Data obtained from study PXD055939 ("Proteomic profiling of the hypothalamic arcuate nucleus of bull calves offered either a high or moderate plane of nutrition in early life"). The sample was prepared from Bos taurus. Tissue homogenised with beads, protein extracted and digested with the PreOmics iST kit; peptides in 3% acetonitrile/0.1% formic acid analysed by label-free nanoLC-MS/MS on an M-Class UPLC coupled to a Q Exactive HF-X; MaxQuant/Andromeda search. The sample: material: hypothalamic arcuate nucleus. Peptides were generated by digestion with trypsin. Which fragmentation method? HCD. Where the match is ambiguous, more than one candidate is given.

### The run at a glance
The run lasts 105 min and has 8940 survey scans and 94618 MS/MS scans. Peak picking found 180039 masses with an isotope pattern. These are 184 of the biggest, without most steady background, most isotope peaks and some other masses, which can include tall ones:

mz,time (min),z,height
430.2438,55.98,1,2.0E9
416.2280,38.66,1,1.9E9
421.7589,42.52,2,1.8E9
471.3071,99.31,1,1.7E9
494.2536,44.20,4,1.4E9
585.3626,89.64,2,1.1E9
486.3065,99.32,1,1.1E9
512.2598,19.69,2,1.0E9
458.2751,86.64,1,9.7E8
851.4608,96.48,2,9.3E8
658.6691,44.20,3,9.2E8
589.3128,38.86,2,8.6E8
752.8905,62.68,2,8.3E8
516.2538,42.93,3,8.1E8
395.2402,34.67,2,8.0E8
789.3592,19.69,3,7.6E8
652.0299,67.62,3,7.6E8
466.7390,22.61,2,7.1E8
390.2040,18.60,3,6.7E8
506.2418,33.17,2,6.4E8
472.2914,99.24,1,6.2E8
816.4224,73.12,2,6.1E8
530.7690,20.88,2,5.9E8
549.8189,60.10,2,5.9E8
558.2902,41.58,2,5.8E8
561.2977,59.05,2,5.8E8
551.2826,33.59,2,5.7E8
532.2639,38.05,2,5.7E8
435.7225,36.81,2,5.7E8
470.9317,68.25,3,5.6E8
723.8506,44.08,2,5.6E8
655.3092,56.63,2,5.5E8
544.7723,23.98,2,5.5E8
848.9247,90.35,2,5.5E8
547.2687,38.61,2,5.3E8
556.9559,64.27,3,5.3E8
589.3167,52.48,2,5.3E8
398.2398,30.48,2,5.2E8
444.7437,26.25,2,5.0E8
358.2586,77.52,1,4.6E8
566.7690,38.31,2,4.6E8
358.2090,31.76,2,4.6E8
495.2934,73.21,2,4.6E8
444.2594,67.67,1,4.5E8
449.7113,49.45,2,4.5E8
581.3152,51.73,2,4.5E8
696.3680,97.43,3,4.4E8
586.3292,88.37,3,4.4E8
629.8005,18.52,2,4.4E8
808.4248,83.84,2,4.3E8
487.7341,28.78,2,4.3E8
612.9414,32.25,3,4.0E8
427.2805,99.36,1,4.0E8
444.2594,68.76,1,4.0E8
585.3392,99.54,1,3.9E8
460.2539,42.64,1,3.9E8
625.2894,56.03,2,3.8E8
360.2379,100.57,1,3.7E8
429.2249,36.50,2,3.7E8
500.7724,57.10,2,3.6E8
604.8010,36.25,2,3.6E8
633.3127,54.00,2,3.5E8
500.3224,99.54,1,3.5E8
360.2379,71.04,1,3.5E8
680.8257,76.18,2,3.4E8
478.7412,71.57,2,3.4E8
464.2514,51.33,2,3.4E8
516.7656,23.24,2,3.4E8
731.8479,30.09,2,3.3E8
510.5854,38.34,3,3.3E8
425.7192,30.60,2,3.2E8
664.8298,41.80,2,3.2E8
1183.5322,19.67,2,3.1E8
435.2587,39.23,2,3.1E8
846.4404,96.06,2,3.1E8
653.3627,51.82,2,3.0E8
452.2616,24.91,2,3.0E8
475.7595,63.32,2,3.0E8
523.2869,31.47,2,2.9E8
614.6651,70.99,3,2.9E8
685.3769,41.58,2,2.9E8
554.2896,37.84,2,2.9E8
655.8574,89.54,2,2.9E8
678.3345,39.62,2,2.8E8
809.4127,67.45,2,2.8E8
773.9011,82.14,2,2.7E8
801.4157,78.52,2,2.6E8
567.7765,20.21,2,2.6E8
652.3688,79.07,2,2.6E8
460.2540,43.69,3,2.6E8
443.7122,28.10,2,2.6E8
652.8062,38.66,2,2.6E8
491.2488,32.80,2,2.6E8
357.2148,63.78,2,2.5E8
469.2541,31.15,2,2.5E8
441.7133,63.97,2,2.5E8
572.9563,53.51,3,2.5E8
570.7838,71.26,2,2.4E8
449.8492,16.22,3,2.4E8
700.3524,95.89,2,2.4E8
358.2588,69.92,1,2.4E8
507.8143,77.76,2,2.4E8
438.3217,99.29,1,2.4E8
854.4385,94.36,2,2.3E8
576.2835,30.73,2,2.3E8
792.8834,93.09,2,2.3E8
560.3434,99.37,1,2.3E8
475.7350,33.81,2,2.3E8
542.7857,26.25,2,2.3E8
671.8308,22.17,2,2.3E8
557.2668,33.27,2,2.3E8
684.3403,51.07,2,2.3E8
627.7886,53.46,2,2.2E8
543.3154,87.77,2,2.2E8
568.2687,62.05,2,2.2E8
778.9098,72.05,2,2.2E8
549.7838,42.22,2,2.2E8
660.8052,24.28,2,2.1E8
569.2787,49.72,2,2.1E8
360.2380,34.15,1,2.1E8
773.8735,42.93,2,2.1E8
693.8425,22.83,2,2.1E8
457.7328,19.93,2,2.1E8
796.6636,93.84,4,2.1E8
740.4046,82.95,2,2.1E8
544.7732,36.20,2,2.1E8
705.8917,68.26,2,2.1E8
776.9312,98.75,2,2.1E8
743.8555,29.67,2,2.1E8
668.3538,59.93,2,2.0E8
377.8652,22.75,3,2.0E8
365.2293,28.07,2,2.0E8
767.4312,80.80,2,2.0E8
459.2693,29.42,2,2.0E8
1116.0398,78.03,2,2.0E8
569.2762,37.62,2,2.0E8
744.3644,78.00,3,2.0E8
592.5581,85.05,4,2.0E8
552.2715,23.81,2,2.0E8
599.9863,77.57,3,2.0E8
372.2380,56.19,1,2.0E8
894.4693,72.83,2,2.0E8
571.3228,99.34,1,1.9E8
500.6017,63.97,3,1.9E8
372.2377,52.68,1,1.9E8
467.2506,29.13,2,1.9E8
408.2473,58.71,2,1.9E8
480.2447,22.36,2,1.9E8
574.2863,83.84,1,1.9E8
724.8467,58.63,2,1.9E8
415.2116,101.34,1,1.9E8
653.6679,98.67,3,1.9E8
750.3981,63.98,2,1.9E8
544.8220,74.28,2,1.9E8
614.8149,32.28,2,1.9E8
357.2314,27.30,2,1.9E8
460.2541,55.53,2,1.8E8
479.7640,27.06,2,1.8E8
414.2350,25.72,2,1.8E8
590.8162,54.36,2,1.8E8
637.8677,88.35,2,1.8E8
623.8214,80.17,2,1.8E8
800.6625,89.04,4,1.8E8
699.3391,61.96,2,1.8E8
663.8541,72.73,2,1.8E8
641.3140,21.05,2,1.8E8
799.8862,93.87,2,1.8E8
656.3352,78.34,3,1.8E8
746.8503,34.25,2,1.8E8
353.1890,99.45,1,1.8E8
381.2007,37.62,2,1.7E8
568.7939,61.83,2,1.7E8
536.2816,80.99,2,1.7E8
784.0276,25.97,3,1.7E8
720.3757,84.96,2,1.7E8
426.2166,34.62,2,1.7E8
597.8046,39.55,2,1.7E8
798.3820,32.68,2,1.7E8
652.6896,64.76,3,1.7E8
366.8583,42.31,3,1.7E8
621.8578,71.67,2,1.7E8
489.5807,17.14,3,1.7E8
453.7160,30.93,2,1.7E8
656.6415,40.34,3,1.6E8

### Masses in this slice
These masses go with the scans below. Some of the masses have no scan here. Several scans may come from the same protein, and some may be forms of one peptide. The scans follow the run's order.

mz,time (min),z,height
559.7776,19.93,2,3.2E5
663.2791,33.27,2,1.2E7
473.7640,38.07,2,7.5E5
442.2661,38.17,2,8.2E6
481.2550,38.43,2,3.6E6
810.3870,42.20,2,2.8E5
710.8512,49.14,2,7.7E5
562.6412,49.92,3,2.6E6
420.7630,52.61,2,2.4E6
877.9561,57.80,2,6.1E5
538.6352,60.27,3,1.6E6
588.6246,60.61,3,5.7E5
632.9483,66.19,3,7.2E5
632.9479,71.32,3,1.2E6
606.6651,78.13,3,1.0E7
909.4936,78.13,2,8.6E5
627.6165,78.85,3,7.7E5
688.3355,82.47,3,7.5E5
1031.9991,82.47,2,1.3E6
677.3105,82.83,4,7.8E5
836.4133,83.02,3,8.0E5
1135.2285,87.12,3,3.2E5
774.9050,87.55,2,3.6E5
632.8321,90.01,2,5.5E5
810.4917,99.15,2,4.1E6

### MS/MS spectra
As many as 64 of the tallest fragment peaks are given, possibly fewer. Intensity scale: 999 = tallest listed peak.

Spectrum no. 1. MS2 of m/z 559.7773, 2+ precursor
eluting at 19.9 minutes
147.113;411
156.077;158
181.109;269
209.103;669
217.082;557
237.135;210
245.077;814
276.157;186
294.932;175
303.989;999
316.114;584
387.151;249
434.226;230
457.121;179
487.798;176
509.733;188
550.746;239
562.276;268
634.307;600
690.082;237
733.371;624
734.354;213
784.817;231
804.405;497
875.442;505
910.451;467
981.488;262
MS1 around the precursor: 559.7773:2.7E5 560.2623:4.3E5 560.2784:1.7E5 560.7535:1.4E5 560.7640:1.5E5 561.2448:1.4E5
Proposed sequence: HAAEGEIYTK [70%]
Assignments: y1+ (147.113) | a2+ (181.109) | b2+ (209.103) | y8+ (910.451) | y9+ (981.488)
Looks chimeric with: DEAAVAEGTEK [z=2] - b2+ (245.077) | y2+ (276.157) | b3+ (316.114) | b4+ (387.151) | y4+ (434.226) | y6+ (634.307) | y7+ (733.371) | y8+ (804.405) | y9+ (875.442)

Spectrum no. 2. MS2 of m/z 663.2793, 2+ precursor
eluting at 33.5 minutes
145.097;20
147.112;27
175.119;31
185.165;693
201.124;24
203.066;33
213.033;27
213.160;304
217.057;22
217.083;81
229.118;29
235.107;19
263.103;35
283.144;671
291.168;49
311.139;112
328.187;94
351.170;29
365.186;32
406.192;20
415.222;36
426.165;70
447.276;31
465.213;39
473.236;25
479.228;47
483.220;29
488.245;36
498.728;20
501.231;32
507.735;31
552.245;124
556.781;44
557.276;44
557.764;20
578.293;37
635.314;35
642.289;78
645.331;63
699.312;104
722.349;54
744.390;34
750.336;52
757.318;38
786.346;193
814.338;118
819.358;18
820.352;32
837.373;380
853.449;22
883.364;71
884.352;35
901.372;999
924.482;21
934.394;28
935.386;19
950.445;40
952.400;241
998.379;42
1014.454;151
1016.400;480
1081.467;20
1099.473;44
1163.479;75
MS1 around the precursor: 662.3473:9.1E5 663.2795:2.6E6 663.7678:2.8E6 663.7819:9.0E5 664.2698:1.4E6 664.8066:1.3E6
Proposed sequence: YFNSGDYNM(+15.99)AK [99%]
Assignments: y1+ (147.112) | y2-NH3+ (201.124) | a2+ (283.144) | b2+ (311.139) | y3+ (365.186) | y4+ (479.228) | y5-CH4SO+ (578.293) | y5+ (642.289) | y7-CH4SO+ (750.336) | y6+ (757.318) | y7+ (814.338) | y8-CH4SO+ (837.373) | y8-H2O+ (883.364) | y8-NH3+ (884.352) | y8+ (901.372) | y9-NH3+ (998.379)

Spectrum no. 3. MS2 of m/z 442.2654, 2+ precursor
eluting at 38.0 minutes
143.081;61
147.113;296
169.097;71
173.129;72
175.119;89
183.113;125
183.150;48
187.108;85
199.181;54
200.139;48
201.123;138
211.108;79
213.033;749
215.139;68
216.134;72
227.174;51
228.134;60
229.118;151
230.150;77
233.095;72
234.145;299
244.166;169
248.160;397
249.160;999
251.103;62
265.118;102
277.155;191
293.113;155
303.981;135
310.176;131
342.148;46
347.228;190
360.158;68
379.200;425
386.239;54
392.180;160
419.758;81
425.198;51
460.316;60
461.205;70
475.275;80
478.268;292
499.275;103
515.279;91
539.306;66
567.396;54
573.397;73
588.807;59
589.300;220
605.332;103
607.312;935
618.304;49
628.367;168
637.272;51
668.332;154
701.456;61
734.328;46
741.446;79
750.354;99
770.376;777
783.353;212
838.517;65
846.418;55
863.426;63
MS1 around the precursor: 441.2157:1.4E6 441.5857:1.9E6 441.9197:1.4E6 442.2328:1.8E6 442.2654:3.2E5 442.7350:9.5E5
Proposed sequence: AAILEAAPK [90%]
Assignments: b2+ (143.081) | y1+ (147.113) | y2+ (244.166) | y4+ (386.239) | y5+ (515.279) | y6+ (628.367) | y7+ (741.446)
Looks chimeric with: LNEQHQLILSK [z=3] - b2+ (228.134) | y2+ (234.145) | y3+ (347.228) | y4+ (460.316) | y5+ (573.397) | y6+ (701.456) | b6+ (750.354) | y7+ (838.517)

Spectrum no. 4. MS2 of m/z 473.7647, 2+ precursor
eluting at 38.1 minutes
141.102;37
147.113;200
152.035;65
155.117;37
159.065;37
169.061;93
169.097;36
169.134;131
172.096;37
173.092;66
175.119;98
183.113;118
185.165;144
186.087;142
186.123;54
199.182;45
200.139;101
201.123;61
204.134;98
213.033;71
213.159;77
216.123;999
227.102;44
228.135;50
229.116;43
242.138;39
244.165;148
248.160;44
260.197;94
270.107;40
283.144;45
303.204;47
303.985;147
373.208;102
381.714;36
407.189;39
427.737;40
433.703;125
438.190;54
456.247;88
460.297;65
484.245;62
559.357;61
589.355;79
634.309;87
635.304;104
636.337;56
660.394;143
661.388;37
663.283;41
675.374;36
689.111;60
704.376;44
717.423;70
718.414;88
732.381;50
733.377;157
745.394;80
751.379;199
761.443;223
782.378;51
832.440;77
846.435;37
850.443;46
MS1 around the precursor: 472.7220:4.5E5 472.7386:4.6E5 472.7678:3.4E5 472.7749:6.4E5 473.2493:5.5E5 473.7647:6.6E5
Proposed sequence: GQTAESLLK [99%]
Assignments: y1+ (147.113) | b2-NH3+ (169.061) | b2+ (186.087) | y2+ (260.197) | b3-NH3+ (270.107) | y5+ (589.355) | y6+ (660.394) | y7+ (761.443)

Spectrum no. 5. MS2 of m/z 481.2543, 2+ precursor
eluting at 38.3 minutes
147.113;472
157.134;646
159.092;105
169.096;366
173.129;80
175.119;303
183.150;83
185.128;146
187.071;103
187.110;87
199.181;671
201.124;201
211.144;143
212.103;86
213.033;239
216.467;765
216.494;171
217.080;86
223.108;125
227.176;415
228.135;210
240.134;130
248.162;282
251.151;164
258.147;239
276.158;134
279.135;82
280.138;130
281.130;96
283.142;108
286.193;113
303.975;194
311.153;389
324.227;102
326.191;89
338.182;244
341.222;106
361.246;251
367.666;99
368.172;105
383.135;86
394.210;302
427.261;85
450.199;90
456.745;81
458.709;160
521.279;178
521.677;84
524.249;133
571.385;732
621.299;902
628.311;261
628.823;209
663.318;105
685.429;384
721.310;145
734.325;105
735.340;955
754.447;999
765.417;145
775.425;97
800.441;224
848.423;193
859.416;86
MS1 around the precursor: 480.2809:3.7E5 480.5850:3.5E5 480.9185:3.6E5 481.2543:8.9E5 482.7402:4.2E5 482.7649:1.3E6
Proposed sequence: no reliable match

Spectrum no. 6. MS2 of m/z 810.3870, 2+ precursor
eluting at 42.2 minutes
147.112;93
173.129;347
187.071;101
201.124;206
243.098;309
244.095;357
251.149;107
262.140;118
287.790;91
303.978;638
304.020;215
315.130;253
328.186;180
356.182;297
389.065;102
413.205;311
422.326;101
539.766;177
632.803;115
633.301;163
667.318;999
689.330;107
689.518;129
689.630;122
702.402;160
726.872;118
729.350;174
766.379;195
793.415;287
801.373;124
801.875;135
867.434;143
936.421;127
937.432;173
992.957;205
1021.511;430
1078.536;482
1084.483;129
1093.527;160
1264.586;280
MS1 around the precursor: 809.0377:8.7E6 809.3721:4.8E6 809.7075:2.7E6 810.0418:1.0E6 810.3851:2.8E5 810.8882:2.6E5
Proposed sequence: (+42.01)-AEIGEGPGTVPEHER [99%]
Assignments: internal TV-CO (173.129) | internal GE (187.071) | internal TV (201.124) | b2+ (243.098) | internal GEG (244.095) | a3+ (328.186) | b3+ (356.182) | b4+ (413.205) | y10++ (539.766) | y12++ (632.803) | y12++ isotope (633.301) | y5+ (667.318) | y13++ (689.330) | y6+ (766.379) | prec-H2O++ (801.373) | prec-NH3++ (801.875) | y7+ (867.434) | y9+ (1021.511) | y10+ (1078.536) | y12+ (1264.586)

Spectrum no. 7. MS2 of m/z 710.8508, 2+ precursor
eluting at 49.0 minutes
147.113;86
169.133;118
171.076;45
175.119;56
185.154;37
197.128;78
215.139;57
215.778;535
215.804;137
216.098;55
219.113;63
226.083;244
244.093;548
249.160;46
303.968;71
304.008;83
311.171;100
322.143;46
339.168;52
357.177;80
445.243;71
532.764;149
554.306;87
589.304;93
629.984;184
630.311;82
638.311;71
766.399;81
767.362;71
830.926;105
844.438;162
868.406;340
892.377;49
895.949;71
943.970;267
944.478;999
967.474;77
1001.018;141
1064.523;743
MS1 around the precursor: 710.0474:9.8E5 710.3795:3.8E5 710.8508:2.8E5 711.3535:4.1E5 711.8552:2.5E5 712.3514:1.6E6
Proposed sequence: ENLPVTEDNYVK [99%]
Assignments: y1+ (147.113) | internal PV-CO (169.133) | internal PV (197.128) | a2+ (216.098) | b2-H2O+ (226.083) | b2+ (244.093) | b3-H2O+ (339.168) | b3+ (357.177) | y9++ (532.764) | y10++ (589.304) | y5+ (638.311) | y6+ (767.362) | y7+ (868.406) | y8+ (967.474) | y9+ (1064.523)

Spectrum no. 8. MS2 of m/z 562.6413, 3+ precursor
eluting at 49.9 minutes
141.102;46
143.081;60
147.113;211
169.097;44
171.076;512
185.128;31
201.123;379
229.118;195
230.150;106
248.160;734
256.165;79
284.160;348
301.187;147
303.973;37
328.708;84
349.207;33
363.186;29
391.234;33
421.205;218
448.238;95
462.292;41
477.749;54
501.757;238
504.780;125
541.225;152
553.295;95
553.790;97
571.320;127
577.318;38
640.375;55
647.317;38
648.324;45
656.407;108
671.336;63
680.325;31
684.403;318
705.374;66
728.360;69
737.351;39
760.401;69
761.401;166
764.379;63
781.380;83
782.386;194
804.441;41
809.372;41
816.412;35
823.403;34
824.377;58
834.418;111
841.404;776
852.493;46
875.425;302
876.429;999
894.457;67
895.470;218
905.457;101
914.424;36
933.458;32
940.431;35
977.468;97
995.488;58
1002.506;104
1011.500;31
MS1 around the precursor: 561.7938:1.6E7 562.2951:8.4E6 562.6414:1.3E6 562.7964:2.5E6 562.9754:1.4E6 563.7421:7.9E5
Proposed sequence: ALRETLPAEQDLTTK [99%]
Assignments: y1+ (147.113) | b2+ (185.128) | y2-H2O+ (230.150) | y2+ (248.160) | y3+ (349.207) | b7++ (391.234) | y4+ (462.292) | y9++ (501.757) | internal PAEQD (541.225) | b5+ (571.320) | y5+ (577.318) | a6+ (656.407) | b6+ (684.403) | y6+ (705.374) | b14-H2O++ (761.401) | y7-H2O+ (816.412) | y7+ (834.418) | b8+ (852.493) | y8+ (905.457) | y9+ (1002.506)

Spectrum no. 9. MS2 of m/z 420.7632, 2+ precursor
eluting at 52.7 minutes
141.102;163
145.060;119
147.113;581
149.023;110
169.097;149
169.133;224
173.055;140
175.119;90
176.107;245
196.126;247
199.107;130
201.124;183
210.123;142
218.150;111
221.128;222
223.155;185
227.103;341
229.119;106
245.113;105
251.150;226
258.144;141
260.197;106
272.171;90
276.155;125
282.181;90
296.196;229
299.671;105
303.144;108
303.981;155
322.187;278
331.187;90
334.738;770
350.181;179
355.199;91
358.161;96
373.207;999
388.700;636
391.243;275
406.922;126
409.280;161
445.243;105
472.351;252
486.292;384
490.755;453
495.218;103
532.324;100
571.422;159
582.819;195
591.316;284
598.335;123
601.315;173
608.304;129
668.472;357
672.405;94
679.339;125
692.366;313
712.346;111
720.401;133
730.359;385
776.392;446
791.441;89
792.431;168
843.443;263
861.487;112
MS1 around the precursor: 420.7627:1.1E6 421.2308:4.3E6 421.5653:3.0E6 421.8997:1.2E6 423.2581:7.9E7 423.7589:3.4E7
Proposed sequence: GDPVVILK [98%]
Assignments: a2+ (145.060) | y1+ (147.113) | b2+ (173.055) | y2+ (260.197) | y6++ (334.738) | y4+ (472.351) | y5+ (571.422) | y6+ (668.472)
Looks chimeric with: PALHIEDLPEK [z=3] - b2+ (169.097) | y2+ (276.155) | b3+ (282.181) | y3+ (373.207) | y4+ (486.292) | b5+ (532.324) | y5+ (601.315) | y6+ (730.359) | b7+ (776.392) | y7+ (843.443)

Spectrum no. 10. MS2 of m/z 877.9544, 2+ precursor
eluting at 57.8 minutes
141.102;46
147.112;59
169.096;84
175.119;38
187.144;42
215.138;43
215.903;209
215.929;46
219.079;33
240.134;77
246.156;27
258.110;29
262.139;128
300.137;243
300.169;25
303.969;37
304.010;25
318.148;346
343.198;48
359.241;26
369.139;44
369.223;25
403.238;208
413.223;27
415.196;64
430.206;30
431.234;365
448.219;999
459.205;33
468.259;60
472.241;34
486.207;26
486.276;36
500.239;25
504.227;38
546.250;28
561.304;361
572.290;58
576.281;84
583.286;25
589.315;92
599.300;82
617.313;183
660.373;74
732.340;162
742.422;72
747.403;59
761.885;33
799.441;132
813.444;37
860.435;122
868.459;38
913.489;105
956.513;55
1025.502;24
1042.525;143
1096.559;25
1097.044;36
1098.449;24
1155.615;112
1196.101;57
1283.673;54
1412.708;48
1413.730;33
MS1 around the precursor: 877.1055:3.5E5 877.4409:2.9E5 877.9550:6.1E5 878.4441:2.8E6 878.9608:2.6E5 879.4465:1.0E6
Proposed sequence: TLQEQLENGPSAQLAR [99%]
Assignments: y1+ (175.119) | a2+ (187.144) | b2+ (215.138) | y2+ (246.156) | b3+ (343.198) | y3+ (359.241) | b4+ (472.241) | y7+ (742.422) | y14-H2O++ (761.885) | y8+ (799.441) | y9+ (913.489) | y10-NH3+ (1025.502) | y10+ (1042.525) | y11+ (1155.615) | y12+ (1283.673) | y13+ (1412.708)

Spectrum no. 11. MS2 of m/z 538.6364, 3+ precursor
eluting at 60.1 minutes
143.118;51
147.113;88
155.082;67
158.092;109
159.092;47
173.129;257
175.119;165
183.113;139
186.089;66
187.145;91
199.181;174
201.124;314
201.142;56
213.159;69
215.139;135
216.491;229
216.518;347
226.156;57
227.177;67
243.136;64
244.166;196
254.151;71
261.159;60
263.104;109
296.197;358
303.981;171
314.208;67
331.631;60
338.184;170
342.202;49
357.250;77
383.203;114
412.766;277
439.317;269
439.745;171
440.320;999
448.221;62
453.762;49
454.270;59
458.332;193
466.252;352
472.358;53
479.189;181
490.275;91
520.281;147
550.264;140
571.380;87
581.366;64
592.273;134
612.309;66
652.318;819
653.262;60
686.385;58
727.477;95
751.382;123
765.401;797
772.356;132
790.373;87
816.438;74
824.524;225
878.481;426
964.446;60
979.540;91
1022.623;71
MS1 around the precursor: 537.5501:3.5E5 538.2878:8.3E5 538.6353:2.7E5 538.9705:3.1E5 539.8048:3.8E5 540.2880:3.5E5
Proposed sequence: IPDHEPTPGVTILPK [90%]
Assignments: y1+ (147.113) | y2-H2O+ (226.156) | y2+ (244.166) | y3+ (357.250) | y8++ (412.766) | y5+ (571.380) | b5+ (592.273) | y7+ (727.477) | b7-H2O+ (772.356) | b7+ (790.373) | y8+ (824.524) | y10+ (1022.623)

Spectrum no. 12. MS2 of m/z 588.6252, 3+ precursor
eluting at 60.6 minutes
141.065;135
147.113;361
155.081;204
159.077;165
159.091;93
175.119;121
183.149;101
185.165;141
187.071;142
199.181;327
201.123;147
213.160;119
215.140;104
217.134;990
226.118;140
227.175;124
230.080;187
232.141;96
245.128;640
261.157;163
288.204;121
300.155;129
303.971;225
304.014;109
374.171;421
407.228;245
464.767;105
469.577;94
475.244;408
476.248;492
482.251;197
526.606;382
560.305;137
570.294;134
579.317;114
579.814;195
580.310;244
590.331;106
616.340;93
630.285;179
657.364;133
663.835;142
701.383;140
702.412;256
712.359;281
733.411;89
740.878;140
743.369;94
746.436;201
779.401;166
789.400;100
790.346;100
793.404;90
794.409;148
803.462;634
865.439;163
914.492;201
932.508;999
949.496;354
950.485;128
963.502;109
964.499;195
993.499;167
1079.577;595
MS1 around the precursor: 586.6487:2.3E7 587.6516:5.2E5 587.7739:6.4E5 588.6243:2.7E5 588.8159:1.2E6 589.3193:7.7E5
Proposed sequence: GEPGPPDAN(+0.98)GTLHLPYK [80%]
Assignments: y1+ (147.113) | a2+ (159.077) | b2+ (187.071) | y3+ (407.228) | y8++ (464.767) | y15+++ (526.606) | y5+ (657.364) | y12++ (663.835) | y13++ (712.359) | y14++ (740.878) | y15++ (789.400)

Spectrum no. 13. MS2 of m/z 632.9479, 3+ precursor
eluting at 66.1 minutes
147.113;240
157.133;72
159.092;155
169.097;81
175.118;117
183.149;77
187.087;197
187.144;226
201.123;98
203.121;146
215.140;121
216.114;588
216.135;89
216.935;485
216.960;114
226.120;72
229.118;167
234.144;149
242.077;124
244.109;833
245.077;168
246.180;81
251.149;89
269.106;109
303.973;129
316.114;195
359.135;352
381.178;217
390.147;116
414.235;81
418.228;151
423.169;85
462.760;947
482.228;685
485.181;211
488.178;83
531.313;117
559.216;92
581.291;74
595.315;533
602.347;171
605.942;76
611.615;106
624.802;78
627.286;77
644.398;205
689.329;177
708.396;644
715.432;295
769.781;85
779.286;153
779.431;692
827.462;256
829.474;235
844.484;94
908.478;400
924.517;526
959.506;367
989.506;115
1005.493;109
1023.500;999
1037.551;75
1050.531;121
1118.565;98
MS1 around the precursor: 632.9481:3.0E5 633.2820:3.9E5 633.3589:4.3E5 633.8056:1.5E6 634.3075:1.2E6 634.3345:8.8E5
Proposed sequence: HMSEFM(+15.99)EC(+57.02)NLNELVK [90%]
Assignments: y1+ (147.113) | y2+ (246.180) | b2+ (269.106) | b6++ (390.147) | b4+ (485.181) | y5+ (602.347) | prec-CH4SO+++ (611.615) | y6+ (715.432) | b12++ (769.781) | b6+ (779.286) | y7+ (829.474) | y8+ (989.506)
Looks chimeric with: GWDEALLTM(+15.99)SK [z=2] - y2+ (234.144) | b2+ (244.109) | b3+ (359.135) | y3+ (381.178) | y4+ (482.228) | b4+ (488.178) | b5+ (559.216) | y5+ (595.315) | y6+ (708.396) | y7+ (779.431) | y8+ (908.478) | y9+ (1023.500)

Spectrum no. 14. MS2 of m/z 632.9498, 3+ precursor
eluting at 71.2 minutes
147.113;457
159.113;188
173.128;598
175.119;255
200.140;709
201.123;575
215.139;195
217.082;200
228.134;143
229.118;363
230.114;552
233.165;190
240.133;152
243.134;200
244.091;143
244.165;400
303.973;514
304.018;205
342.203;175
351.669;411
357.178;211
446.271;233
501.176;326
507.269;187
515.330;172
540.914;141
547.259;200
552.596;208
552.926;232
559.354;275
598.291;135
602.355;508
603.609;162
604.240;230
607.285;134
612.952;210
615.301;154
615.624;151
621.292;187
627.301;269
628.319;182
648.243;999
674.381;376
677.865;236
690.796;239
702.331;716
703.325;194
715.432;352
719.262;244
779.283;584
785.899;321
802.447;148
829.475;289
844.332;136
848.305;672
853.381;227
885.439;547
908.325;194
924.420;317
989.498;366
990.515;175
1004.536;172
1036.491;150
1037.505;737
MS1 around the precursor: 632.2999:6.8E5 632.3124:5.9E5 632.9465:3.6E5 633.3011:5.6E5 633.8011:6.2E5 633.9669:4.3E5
Same precursor as scan 13, but 5 min later. A modification may sit on another residue here, which would move the fragments between the two sites. Shared peaks include scan 13's b6+, y1+, y5+, y6+, y7+ and y8+.
Proposed sequence: HM(+15.99)SEFMEC(+57.02)NLNELVK [99%]
Assignments: y1+ (147.113) | internal LNE (357.178) | b4+ (501.176) | y5+ (602.355) | b5+ (648.243) | y6+ (715.432) | b6+ (779.283) | y7+ (829.475) | b7-CH4SO+ (844.332) | b7+ (908.325) | y8+ (989.498)
Looks chimeric with: DIIAC(+57.02)GFDINK [z=2] - b2+ (229.118) | b3+ (342.203) | y7+ (853.381) | y8+ (924.420) | y9+ (1037.505)

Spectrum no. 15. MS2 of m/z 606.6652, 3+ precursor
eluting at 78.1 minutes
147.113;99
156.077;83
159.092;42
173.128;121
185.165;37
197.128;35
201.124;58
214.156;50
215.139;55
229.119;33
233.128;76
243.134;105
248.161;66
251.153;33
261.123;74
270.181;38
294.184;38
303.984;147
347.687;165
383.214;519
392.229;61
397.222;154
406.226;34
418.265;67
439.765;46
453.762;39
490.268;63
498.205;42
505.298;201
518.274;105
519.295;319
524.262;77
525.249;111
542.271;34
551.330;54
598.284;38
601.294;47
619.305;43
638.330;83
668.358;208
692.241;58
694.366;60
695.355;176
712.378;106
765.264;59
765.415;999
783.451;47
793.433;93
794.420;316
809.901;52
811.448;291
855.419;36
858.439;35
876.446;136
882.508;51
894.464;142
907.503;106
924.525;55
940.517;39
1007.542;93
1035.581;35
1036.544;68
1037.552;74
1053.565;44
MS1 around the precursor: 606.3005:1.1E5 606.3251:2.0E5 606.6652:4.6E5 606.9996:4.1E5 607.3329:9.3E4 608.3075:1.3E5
Proposed sequence: QLYHLGVIEPYSGLTK [99%]
Assignments: y1+ (147.113) | internal LT-H2O (197.128) | y4-NH3++ (201.124) | a2+ (214.156) | internal LT (215.139) | internal PY-CO (233.128) | internal IE (243.134) | y2+ (248.161) | internal HL (251.153) | internal PY (261.123) | internal LGV (270.181) | b6-H2O++ (347.687) | y7++ (383.214) | b7-H2O++ (397.222) | b7++ (406.226) | y4+ (418.265) | b8-H2O++ (453.762) | y5+ (505.298) | b4-H2O+ (524.262) | b4-NH3+ (525.249) | b4+ (542.271) | internal PYSGLT (619.305) | b5-NH3+ (638.330) | y6+ (668.358) | b6-H2O+ (694.366) | b6-NH3+ (695.355) | b6+ (712.378) | y7+ (765.415) | a7+ (783.451) | b7-H2O+ (793.433) | b7-NH3+ (794.420) | b7+ (811.448) | y8-H2O+ (876.446) | y8+ (894.464) | b8-NH3+ (907.503) | b8+ (924.525) | y9+ (1007.542) | b9-NH3+ (1036.544) | b9-NH3+ isotope (1037.552) | b9+ (1053.565)

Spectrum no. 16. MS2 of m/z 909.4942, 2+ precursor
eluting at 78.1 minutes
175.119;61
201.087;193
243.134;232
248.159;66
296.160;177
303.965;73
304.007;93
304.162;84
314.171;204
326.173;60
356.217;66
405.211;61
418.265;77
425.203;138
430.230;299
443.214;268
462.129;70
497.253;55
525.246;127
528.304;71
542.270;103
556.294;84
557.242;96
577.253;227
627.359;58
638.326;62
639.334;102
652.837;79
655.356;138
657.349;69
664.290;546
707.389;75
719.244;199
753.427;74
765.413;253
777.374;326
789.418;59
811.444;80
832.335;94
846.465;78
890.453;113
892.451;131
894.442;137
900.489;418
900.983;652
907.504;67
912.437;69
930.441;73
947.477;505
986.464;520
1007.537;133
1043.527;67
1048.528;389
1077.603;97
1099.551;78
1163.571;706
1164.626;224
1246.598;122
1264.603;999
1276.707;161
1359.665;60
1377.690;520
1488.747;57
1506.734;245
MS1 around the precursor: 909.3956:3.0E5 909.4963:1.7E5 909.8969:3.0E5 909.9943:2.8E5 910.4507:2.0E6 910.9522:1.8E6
The same neutral mass as scan 15, at another charge and at about the same time. Shared peaks include scan 15's b4+, b7+, y2+, y4+, y7+ and y9+.
Proposed sequence: QLYHLGVIEPYSGLTK [99%]
Assignments: y2+ (248.159) | b3+ (405.211) | y4+ (418.265) | b4-NH3+ (525.246) | b4+ (542.270) | a5+ (627.359) | b5-NH3+ (638.326) | b5+ (655.356) | b11++ (657.349) | y13++ (707.389) | y7+ (765.413) | b7+ (811.444) | prec-H2O++ (900.489) | prec-NH3++ (900.983) | b8-NH3+ (907.504) | y9+ (1007.537) | y12+ (1276.707)
Looks chimeric with: EALELTDTGLLSGSEER [z=2] - y1+ (175.119) | b2+ (201.087) | y2+ (304.162) | b3+ (314.171) | b4+ (443.214) | b5+ (556.294) | y5+ (577.253) | y6+ (664.290) | y7+ (777.374) | y8+ (890.453) | b9+ (930.441) | y9+ (947.477) | b10+ (1043.527) | y10+ (1048.528) | y12+ (1264.603) | y13+ (1377.690)

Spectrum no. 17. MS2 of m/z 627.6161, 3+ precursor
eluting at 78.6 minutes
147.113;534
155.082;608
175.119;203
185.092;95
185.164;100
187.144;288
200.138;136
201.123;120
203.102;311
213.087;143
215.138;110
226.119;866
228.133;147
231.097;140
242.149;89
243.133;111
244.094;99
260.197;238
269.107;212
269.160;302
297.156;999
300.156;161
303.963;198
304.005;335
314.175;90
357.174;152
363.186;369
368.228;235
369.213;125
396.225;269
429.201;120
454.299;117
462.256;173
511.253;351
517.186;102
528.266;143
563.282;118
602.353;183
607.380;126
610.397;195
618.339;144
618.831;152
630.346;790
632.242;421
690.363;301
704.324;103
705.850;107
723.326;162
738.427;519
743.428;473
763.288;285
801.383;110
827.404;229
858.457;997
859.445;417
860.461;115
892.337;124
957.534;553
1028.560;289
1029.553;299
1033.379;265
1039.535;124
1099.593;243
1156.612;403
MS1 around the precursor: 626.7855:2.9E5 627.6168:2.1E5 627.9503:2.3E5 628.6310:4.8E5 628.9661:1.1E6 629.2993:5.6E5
Relative to scan 13, this peptide measures about 16.00 Da lighter. Recurring here: that scan's b2+, y1+ and y5+. Shifted by that mass: scan 13's b6+ to 763.288.
Proposed sequence: HMSEFMEC(+57.02)NLNELVK [90%]
Assignments: y1+ (147.113) | b2+ (269.107) | y5+ (602.353) | b5+ (632.242) | b6+ (763.288) | b7+ (892.337)

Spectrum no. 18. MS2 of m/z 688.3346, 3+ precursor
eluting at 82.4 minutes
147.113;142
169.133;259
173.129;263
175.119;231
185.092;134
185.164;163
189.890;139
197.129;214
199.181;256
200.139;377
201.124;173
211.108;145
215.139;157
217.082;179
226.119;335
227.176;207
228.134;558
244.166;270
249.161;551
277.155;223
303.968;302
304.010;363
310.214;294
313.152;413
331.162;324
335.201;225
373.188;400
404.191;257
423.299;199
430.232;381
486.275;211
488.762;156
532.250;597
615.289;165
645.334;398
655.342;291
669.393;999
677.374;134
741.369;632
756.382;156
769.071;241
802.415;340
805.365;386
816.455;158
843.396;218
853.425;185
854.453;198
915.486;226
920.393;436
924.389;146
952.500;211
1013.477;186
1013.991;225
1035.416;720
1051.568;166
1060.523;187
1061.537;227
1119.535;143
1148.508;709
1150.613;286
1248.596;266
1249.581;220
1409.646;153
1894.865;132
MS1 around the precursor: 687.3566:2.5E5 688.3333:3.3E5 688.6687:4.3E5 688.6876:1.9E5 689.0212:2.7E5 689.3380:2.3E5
Proposed sequence: TTQVPQFILDDC(+57.02)IQNDR [99%]
Assignments: y1+ (175.119) | b2-H2O+ (185.092) | b3-H2O+ (313.152) | b3+ (331.162) | internal PQF (373.188) | y3+ (404.191) | b4+ (430.232) | internal PQFI (486.275) | y4+ (532.250) | y5+ (645.334) | b6+ (655.342) | b7+ (802.415) | y6+ (805.365) | y7+ (920.393) | y8+ (1035.416) | y9+ (1148.508)

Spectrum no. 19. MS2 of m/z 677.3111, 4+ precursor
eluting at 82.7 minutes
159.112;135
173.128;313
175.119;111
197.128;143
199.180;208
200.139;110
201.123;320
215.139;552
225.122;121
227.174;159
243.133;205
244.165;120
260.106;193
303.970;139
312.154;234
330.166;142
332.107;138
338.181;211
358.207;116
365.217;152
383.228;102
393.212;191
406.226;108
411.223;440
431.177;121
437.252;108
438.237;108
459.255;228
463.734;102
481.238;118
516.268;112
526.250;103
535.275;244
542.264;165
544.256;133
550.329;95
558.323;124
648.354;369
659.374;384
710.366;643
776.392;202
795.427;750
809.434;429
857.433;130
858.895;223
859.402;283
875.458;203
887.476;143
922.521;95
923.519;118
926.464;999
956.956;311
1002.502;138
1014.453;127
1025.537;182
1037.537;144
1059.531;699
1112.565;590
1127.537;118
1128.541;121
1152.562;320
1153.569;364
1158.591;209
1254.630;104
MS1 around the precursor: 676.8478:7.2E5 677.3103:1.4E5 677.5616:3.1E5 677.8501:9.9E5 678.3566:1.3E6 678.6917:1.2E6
Proposed sequence: VC(+57.02)YENQPVGEFIHC(+57.02)LQNHPEHV [60%]
Assignments: b2+ (260.106) | y4+ (481.238) | y14++ (858.895) | y14++ isotope (859.402) | y16++ (956.956)

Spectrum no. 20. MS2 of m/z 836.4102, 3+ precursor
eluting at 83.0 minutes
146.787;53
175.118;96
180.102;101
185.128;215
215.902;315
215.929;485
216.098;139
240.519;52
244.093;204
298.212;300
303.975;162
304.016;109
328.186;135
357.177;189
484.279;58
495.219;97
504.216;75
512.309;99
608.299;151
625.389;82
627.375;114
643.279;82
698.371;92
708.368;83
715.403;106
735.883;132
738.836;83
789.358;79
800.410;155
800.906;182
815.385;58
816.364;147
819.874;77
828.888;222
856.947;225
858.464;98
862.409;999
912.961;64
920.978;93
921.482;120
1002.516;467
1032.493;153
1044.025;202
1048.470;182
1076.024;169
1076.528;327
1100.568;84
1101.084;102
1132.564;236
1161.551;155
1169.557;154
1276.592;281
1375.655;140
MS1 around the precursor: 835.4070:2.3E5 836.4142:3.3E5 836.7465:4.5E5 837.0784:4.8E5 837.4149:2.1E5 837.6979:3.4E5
Proposed sequence: NELM(+15.99)YQLEQDRDLQAVLQER [90%]
Assignments: y1+ (175.118) | a2+ (216.098) | b2+ (244.093) | b3+ (357.177) | b4+ (504.216) | y6-NH3+ (698.371) | y6+ (715.403) | y12++ (735.883) | y13++ (800.410) | y13++ isotope (800.906) | y14++ (856.947) | y15++ (920.978) | y15++ isotope (921.482) | y16++ (1002.516) | y17-CH4SO++ (1044.025) | y17++ (1076.024) | y17++ isotope (1076.528) | y18-CH4SO++ (1100.568) | y18++ (1132.564)

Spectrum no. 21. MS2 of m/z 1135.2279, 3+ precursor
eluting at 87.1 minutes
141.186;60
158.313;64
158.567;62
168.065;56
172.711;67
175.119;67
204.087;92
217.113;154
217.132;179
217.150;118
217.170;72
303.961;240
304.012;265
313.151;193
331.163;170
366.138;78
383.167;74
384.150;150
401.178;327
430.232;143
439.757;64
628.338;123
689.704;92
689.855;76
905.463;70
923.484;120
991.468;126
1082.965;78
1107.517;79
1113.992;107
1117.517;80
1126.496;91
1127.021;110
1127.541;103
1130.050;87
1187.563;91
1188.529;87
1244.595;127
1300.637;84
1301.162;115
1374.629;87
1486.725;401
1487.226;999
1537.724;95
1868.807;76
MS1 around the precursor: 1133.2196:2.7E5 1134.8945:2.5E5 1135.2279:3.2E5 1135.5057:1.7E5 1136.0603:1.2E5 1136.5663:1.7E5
Proposed sequence: TTQVPQFILDDC(+57.02)IQNDRAAEC(+57.02)NIVVTQPR picked at isotope +2 [60%]
Assignments: y1+ (175.119) | b3-H2O+ (313.151) | b3+ (331.163) | b4+ (430.232) | y19++ (1130.050) | y20++ (1187.563) | y22++ (1300.637) | y25++ (1486.725) | y25++ isotope (1487.226)

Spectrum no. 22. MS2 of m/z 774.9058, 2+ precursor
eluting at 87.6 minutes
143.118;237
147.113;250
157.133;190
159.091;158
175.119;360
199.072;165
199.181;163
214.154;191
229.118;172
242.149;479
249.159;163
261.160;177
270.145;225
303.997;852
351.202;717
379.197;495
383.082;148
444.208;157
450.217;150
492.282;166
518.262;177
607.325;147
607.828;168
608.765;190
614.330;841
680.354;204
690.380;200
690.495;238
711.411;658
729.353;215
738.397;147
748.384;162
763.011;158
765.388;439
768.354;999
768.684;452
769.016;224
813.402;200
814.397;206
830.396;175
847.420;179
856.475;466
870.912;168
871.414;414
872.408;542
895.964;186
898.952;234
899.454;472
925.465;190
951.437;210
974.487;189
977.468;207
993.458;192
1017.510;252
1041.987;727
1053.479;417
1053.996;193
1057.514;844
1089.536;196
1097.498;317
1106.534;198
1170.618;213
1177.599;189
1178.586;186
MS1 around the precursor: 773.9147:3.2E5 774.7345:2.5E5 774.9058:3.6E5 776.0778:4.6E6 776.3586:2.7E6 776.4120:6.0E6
Proposed sequence: (-17.03)-QPGIISQLDPVNER [90%]
Assignments: y1+ (175.119) | a4+ (351.202) | b4+ (379.197) | b5+ (492.282) | y5+ (614.330) | y6+ (729.353) | y10+ (1170.618)

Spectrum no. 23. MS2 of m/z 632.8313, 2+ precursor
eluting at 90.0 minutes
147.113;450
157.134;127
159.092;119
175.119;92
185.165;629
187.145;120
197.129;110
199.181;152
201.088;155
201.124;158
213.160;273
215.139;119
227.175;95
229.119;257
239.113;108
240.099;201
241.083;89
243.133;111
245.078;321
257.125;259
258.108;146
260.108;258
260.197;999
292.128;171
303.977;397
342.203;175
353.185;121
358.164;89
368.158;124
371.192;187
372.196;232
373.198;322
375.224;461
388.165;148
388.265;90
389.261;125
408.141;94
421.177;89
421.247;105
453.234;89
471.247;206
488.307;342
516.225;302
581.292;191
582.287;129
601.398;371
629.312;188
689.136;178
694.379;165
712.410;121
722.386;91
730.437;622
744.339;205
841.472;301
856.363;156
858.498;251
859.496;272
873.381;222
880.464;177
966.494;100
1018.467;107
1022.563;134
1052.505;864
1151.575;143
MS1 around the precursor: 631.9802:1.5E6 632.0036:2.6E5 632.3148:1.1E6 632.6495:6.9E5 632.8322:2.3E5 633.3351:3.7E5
Proposed sequence: IVGDWTEGLFK [98%]
Assignments: y1+ (147.113) | imm W (159.092) | a2+ (185.165) | b2+ (213.160) | y6+ (694.379) | y7+ (880.464) | y9+ (1052.505) | y10+ (1151.575)

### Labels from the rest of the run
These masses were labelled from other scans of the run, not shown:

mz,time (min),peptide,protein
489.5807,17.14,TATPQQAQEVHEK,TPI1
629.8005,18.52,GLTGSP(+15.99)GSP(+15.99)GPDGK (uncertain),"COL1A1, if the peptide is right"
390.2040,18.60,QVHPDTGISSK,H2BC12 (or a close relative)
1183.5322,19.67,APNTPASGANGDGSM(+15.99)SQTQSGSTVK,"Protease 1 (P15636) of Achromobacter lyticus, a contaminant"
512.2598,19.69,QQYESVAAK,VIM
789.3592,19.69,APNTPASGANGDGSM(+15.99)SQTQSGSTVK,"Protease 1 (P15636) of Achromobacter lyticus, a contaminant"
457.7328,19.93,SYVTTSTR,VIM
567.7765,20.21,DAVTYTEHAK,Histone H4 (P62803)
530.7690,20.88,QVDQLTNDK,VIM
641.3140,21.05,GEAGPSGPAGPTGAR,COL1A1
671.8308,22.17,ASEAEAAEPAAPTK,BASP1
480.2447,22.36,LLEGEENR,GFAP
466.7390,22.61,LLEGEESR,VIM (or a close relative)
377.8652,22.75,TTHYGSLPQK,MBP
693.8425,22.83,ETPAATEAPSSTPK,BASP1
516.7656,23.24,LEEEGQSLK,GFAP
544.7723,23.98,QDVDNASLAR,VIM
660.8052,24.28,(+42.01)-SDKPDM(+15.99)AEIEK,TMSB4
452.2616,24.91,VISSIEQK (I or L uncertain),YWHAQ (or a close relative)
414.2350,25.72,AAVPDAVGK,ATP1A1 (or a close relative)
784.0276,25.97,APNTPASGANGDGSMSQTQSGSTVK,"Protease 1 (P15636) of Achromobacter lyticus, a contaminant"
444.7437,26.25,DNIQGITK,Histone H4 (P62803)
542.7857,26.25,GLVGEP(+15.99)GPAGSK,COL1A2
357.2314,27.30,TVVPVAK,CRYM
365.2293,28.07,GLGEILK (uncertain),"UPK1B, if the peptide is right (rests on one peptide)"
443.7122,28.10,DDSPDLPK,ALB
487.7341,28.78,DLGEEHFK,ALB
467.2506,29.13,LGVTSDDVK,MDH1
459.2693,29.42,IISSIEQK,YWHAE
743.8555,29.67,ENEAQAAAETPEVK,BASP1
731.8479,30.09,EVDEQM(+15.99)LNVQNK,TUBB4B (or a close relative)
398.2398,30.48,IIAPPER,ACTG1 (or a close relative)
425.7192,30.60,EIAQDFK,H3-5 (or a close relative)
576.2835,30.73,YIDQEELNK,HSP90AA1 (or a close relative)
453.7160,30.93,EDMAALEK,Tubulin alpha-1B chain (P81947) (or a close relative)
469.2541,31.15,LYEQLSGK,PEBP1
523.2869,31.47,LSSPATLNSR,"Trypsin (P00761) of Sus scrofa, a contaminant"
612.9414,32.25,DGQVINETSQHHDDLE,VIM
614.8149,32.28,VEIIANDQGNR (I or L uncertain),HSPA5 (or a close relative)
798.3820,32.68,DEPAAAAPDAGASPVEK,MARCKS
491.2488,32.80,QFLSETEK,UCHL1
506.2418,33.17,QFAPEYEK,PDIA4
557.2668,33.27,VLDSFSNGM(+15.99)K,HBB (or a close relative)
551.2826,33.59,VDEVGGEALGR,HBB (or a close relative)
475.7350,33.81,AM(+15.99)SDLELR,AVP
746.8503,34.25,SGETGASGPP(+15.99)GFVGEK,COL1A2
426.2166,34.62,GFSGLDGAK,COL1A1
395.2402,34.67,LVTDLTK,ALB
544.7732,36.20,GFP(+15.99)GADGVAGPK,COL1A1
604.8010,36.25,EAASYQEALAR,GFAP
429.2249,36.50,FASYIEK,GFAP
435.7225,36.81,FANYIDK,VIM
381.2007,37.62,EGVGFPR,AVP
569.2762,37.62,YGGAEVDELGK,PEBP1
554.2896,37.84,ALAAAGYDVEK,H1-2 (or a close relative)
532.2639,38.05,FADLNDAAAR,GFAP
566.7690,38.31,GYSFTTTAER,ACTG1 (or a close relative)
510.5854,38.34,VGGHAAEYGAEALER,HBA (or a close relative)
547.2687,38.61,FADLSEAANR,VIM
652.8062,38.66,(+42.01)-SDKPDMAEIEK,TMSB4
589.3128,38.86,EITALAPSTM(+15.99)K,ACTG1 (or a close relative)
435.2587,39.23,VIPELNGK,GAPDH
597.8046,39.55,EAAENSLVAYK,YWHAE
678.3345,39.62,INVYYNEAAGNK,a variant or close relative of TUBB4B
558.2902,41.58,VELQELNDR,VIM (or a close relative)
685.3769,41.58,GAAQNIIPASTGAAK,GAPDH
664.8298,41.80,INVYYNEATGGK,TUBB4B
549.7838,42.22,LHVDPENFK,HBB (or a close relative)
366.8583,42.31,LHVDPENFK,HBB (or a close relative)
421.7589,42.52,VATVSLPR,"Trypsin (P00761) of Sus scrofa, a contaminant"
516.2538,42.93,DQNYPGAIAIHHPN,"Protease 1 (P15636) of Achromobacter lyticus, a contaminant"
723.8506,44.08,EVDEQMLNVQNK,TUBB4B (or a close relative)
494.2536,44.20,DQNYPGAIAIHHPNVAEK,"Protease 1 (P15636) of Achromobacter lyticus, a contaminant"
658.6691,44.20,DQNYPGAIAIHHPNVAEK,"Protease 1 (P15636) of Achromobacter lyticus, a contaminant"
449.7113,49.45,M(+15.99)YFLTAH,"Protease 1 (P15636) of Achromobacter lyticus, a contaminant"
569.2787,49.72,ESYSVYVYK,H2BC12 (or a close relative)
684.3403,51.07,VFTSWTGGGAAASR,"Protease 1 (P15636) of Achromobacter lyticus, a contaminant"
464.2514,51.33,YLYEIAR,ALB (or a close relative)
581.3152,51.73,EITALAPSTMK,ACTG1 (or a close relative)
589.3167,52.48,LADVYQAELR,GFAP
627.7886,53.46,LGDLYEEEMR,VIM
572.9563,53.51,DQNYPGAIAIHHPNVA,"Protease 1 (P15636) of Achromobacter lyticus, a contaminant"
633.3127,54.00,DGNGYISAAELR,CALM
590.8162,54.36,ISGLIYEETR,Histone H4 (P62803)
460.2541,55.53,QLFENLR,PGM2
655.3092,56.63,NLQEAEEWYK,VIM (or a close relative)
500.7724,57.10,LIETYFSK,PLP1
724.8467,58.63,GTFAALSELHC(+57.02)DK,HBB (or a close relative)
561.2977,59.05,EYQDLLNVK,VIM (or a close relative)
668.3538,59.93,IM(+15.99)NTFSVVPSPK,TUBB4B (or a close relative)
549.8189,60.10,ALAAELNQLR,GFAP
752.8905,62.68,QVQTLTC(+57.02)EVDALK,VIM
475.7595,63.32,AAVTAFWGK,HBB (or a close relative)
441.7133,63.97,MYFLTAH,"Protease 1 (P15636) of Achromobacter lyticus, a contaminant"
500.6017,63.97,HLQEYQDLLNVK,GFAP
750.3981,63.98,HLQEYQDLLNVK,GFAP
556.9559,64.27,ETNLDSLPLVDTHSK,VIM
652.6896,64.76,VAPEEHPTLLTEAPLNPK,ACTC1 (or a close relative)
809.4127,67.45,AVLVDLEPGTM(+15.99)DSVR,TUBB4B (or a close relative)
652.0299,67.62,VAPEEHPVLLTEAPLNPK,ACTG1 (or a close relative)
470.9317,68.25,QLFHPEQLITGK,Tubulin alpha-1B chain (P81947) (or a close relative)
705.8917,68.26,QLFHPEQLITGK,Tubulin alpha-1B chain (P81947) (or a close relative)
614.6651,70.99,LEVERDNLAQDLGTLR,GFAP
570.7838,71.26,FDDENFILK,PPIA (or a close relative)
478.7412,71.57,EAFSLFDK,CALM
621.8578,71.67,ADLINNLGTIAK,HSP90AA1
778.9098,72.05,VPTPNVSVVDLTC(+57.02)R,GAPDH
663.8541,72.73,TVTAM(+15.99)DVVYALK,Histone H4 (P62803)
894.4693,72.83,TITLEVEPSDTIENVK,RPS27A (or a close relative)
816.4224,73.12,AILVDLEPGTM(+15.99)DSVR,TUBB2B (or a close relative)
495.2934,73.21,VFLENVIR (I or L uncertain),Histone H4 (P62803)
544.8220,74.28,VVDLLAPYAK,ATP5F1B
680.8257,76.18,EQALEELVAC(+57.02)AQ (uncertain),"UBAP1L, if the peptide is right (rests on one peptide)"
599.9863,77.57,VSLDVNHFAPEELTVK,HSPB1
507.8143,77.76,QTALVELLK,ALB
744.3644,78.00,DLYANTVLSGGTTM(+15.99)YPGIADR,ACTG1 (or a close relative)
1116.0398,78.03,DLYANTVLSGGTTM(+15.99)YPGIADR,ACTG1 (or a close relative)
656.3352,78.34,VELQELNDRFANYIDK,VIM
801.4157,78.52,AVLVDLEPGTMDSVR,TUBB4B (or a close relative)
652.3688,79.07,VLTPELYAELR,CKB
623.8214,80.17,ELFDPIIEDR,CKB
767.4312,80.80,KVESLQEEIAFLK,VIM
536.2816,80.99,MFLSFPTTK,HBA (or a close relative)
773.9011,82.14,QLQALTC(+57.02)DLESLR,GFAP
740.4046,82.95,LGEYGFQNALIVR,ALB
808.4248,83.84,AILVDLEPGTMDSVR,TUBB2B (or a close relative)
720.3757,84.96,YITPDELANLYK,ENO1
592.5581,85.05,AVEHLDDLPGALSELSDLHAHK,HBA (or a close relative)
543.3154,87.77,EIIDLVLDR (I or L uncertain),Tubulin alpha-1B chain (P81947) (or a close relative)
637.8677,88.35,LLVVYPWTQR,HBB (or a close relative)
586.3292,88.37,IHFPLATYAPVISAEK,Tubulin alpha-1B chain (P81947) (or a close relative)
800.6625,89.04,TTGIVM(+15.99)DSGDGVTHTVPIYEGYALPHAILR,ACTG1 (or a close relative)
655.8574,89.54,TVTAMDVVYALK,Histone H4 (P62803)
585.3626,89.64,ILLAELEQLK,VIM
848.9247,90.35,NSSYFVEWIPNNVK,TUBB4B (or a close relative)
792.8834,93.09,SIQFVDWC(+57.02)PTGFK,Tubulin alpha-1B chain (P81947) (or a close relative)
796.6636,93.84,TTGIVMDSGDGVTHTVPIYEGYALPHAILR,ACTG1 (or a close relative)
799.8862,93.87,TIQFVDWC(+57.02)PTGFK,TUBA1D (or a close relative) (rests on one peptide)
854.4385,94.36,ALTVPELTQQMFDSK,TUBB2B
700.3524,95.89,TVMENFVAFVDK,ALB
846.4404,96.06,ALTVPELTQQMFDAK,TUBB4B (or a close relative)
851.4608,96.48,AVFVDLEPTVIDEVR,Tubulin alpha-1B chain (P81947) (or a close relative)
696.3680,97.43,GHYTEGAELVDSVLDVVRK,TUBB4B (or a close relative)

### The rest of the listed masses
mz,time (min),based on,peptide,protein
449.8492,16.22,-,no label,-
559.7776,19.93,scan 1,HAAEGEIYTK (uncertain),"EXOC6, if the peptide is right"
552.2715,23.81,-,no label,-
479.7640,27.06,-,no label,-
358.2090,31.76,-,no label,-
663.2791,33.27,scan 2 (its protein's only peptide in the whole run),YFNSGDYNM(+15.99)AK,cAMP-regulated phosphoprotein 19 (A0A3Q1NDP8) (rests on one peptide)
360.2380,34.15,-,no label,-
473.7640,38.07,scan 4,GQTAESLLK,CYBB
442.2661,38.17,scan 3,AAILEAAPK,RRBP1
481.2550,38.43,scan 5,no label,-
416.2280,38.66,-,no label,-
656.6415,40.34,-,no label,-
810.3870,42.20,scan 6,(+42.01)-AEIGEGPGTVPEHER,EXOC6
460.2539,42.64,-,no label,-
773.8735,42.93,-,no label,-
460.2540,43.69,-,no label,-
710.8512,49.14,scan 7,ENLPVTEDNYVK,CRYZL1
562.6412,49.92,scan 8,ALRETLPAEQDLTTK,PSMA1
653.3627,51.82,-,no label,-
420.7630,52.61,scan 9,GDPVVILK,RRBP1
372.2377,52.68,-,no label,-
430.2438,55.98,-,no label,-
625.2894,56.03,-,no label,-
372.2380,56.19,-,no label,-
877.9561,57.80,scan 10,TLQEQLENGPSAQLAR,RRBP1
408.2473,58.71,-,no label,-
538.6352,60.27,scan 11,IPDHEPTPGVTILPK,RRBP1
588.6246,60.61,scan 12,GEPGPPDAN(+0.98)GTLHLPYK (uncertain),"RRBP1, if the peptide is right"
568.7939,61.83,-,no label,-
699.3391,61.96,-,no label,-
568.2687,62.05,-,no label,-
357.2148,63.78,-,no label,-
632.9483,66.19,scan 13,HMSEFM(+15.99)EC(+57.02)NLNELVK,PSMA1
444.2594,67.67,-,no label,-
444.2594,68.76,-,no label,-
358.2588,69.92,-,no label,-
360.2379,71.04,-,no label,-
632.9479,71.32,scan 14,HM(+15.99)SEFMEC(+57.02)NLNELVK,PSMA1
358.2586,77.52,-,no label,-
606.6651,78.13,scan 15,QLYHLGVIEPYSGLTK,DHX9
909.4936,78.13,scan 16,QLYHLGVIEPYSGLTK,DHX9
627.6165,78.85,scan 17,HMSEFMEC(+57.02)NLNELVK,PSMA1
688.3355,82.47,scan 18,TTQVPQFILDDC(+57.02)IQNDR,DHX9
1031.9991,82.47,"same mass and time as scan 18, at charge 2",TTQVPQFILDDC(+57.02)IQNDR,DHX9
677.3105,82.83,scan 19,VC(+57.02)YENQPVGEFIHC(+57.02)LQNHPEHV (uncertain),"GPD1, if the peptide is right"
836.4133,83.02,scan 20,NELM(+15.99)YQLEQDRDLQAVLQER,DHX9
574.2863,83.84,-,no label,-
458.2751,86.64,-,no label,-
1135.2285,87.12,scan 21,TTQVPQFILDDC(+57.02)IQNDRAAEC(+57.02)NIVVTQPR picked at isotope +2 (uncertain),"DHX9, if the peptide is right"
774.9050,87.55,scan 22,(-17.03)-QPGIISQLDPVNER,DHX9
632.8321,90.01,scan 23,IVGDWTEGLFK,CYBB
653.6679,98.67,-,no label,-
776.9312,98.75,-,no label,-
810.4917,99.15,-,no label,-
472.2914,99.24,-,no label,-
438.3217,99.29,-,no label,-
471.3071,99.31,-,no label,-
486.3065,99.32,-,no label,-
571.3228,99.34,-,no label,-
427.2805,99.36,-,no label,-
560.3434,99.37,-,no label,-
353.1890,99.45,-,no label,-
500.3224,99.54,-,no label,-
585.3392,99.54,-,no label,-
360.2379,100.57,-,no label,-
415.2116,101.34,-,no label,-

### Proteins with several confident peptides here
- Scans 3, 9, 10 and 11: 4 peptides of Ribosome binding protein 1 (RRBP1, F1MDC1). These scans cover residues 83-97, 167-175, 844-851 and 934-949 of its 1551 residues. Scan 12 may belong here too.
- Scans 4 and 23: 2 peptides of NADPH oxidase 2 (CYBB, O46522). These scans cover residues 230-238 and 357-367 of its 570 residues.
- Scans 8, 13, 14 and 17: 2 peptides of Proteasome subunit alpha type-1 (PSMA1, Q3T0X5). These scans cover residues 175-189 and 194-208 of its 263 residues.
- Scans 15, 16, 18, 20 and 22: 4 peptides of ATP-dependent RNA helicase A (DHX9, Q28141). These scans cover residues 246-261, 363-382, 415-431 and 1114-1127 of its 1287 residues. Scan 21 may belong here too.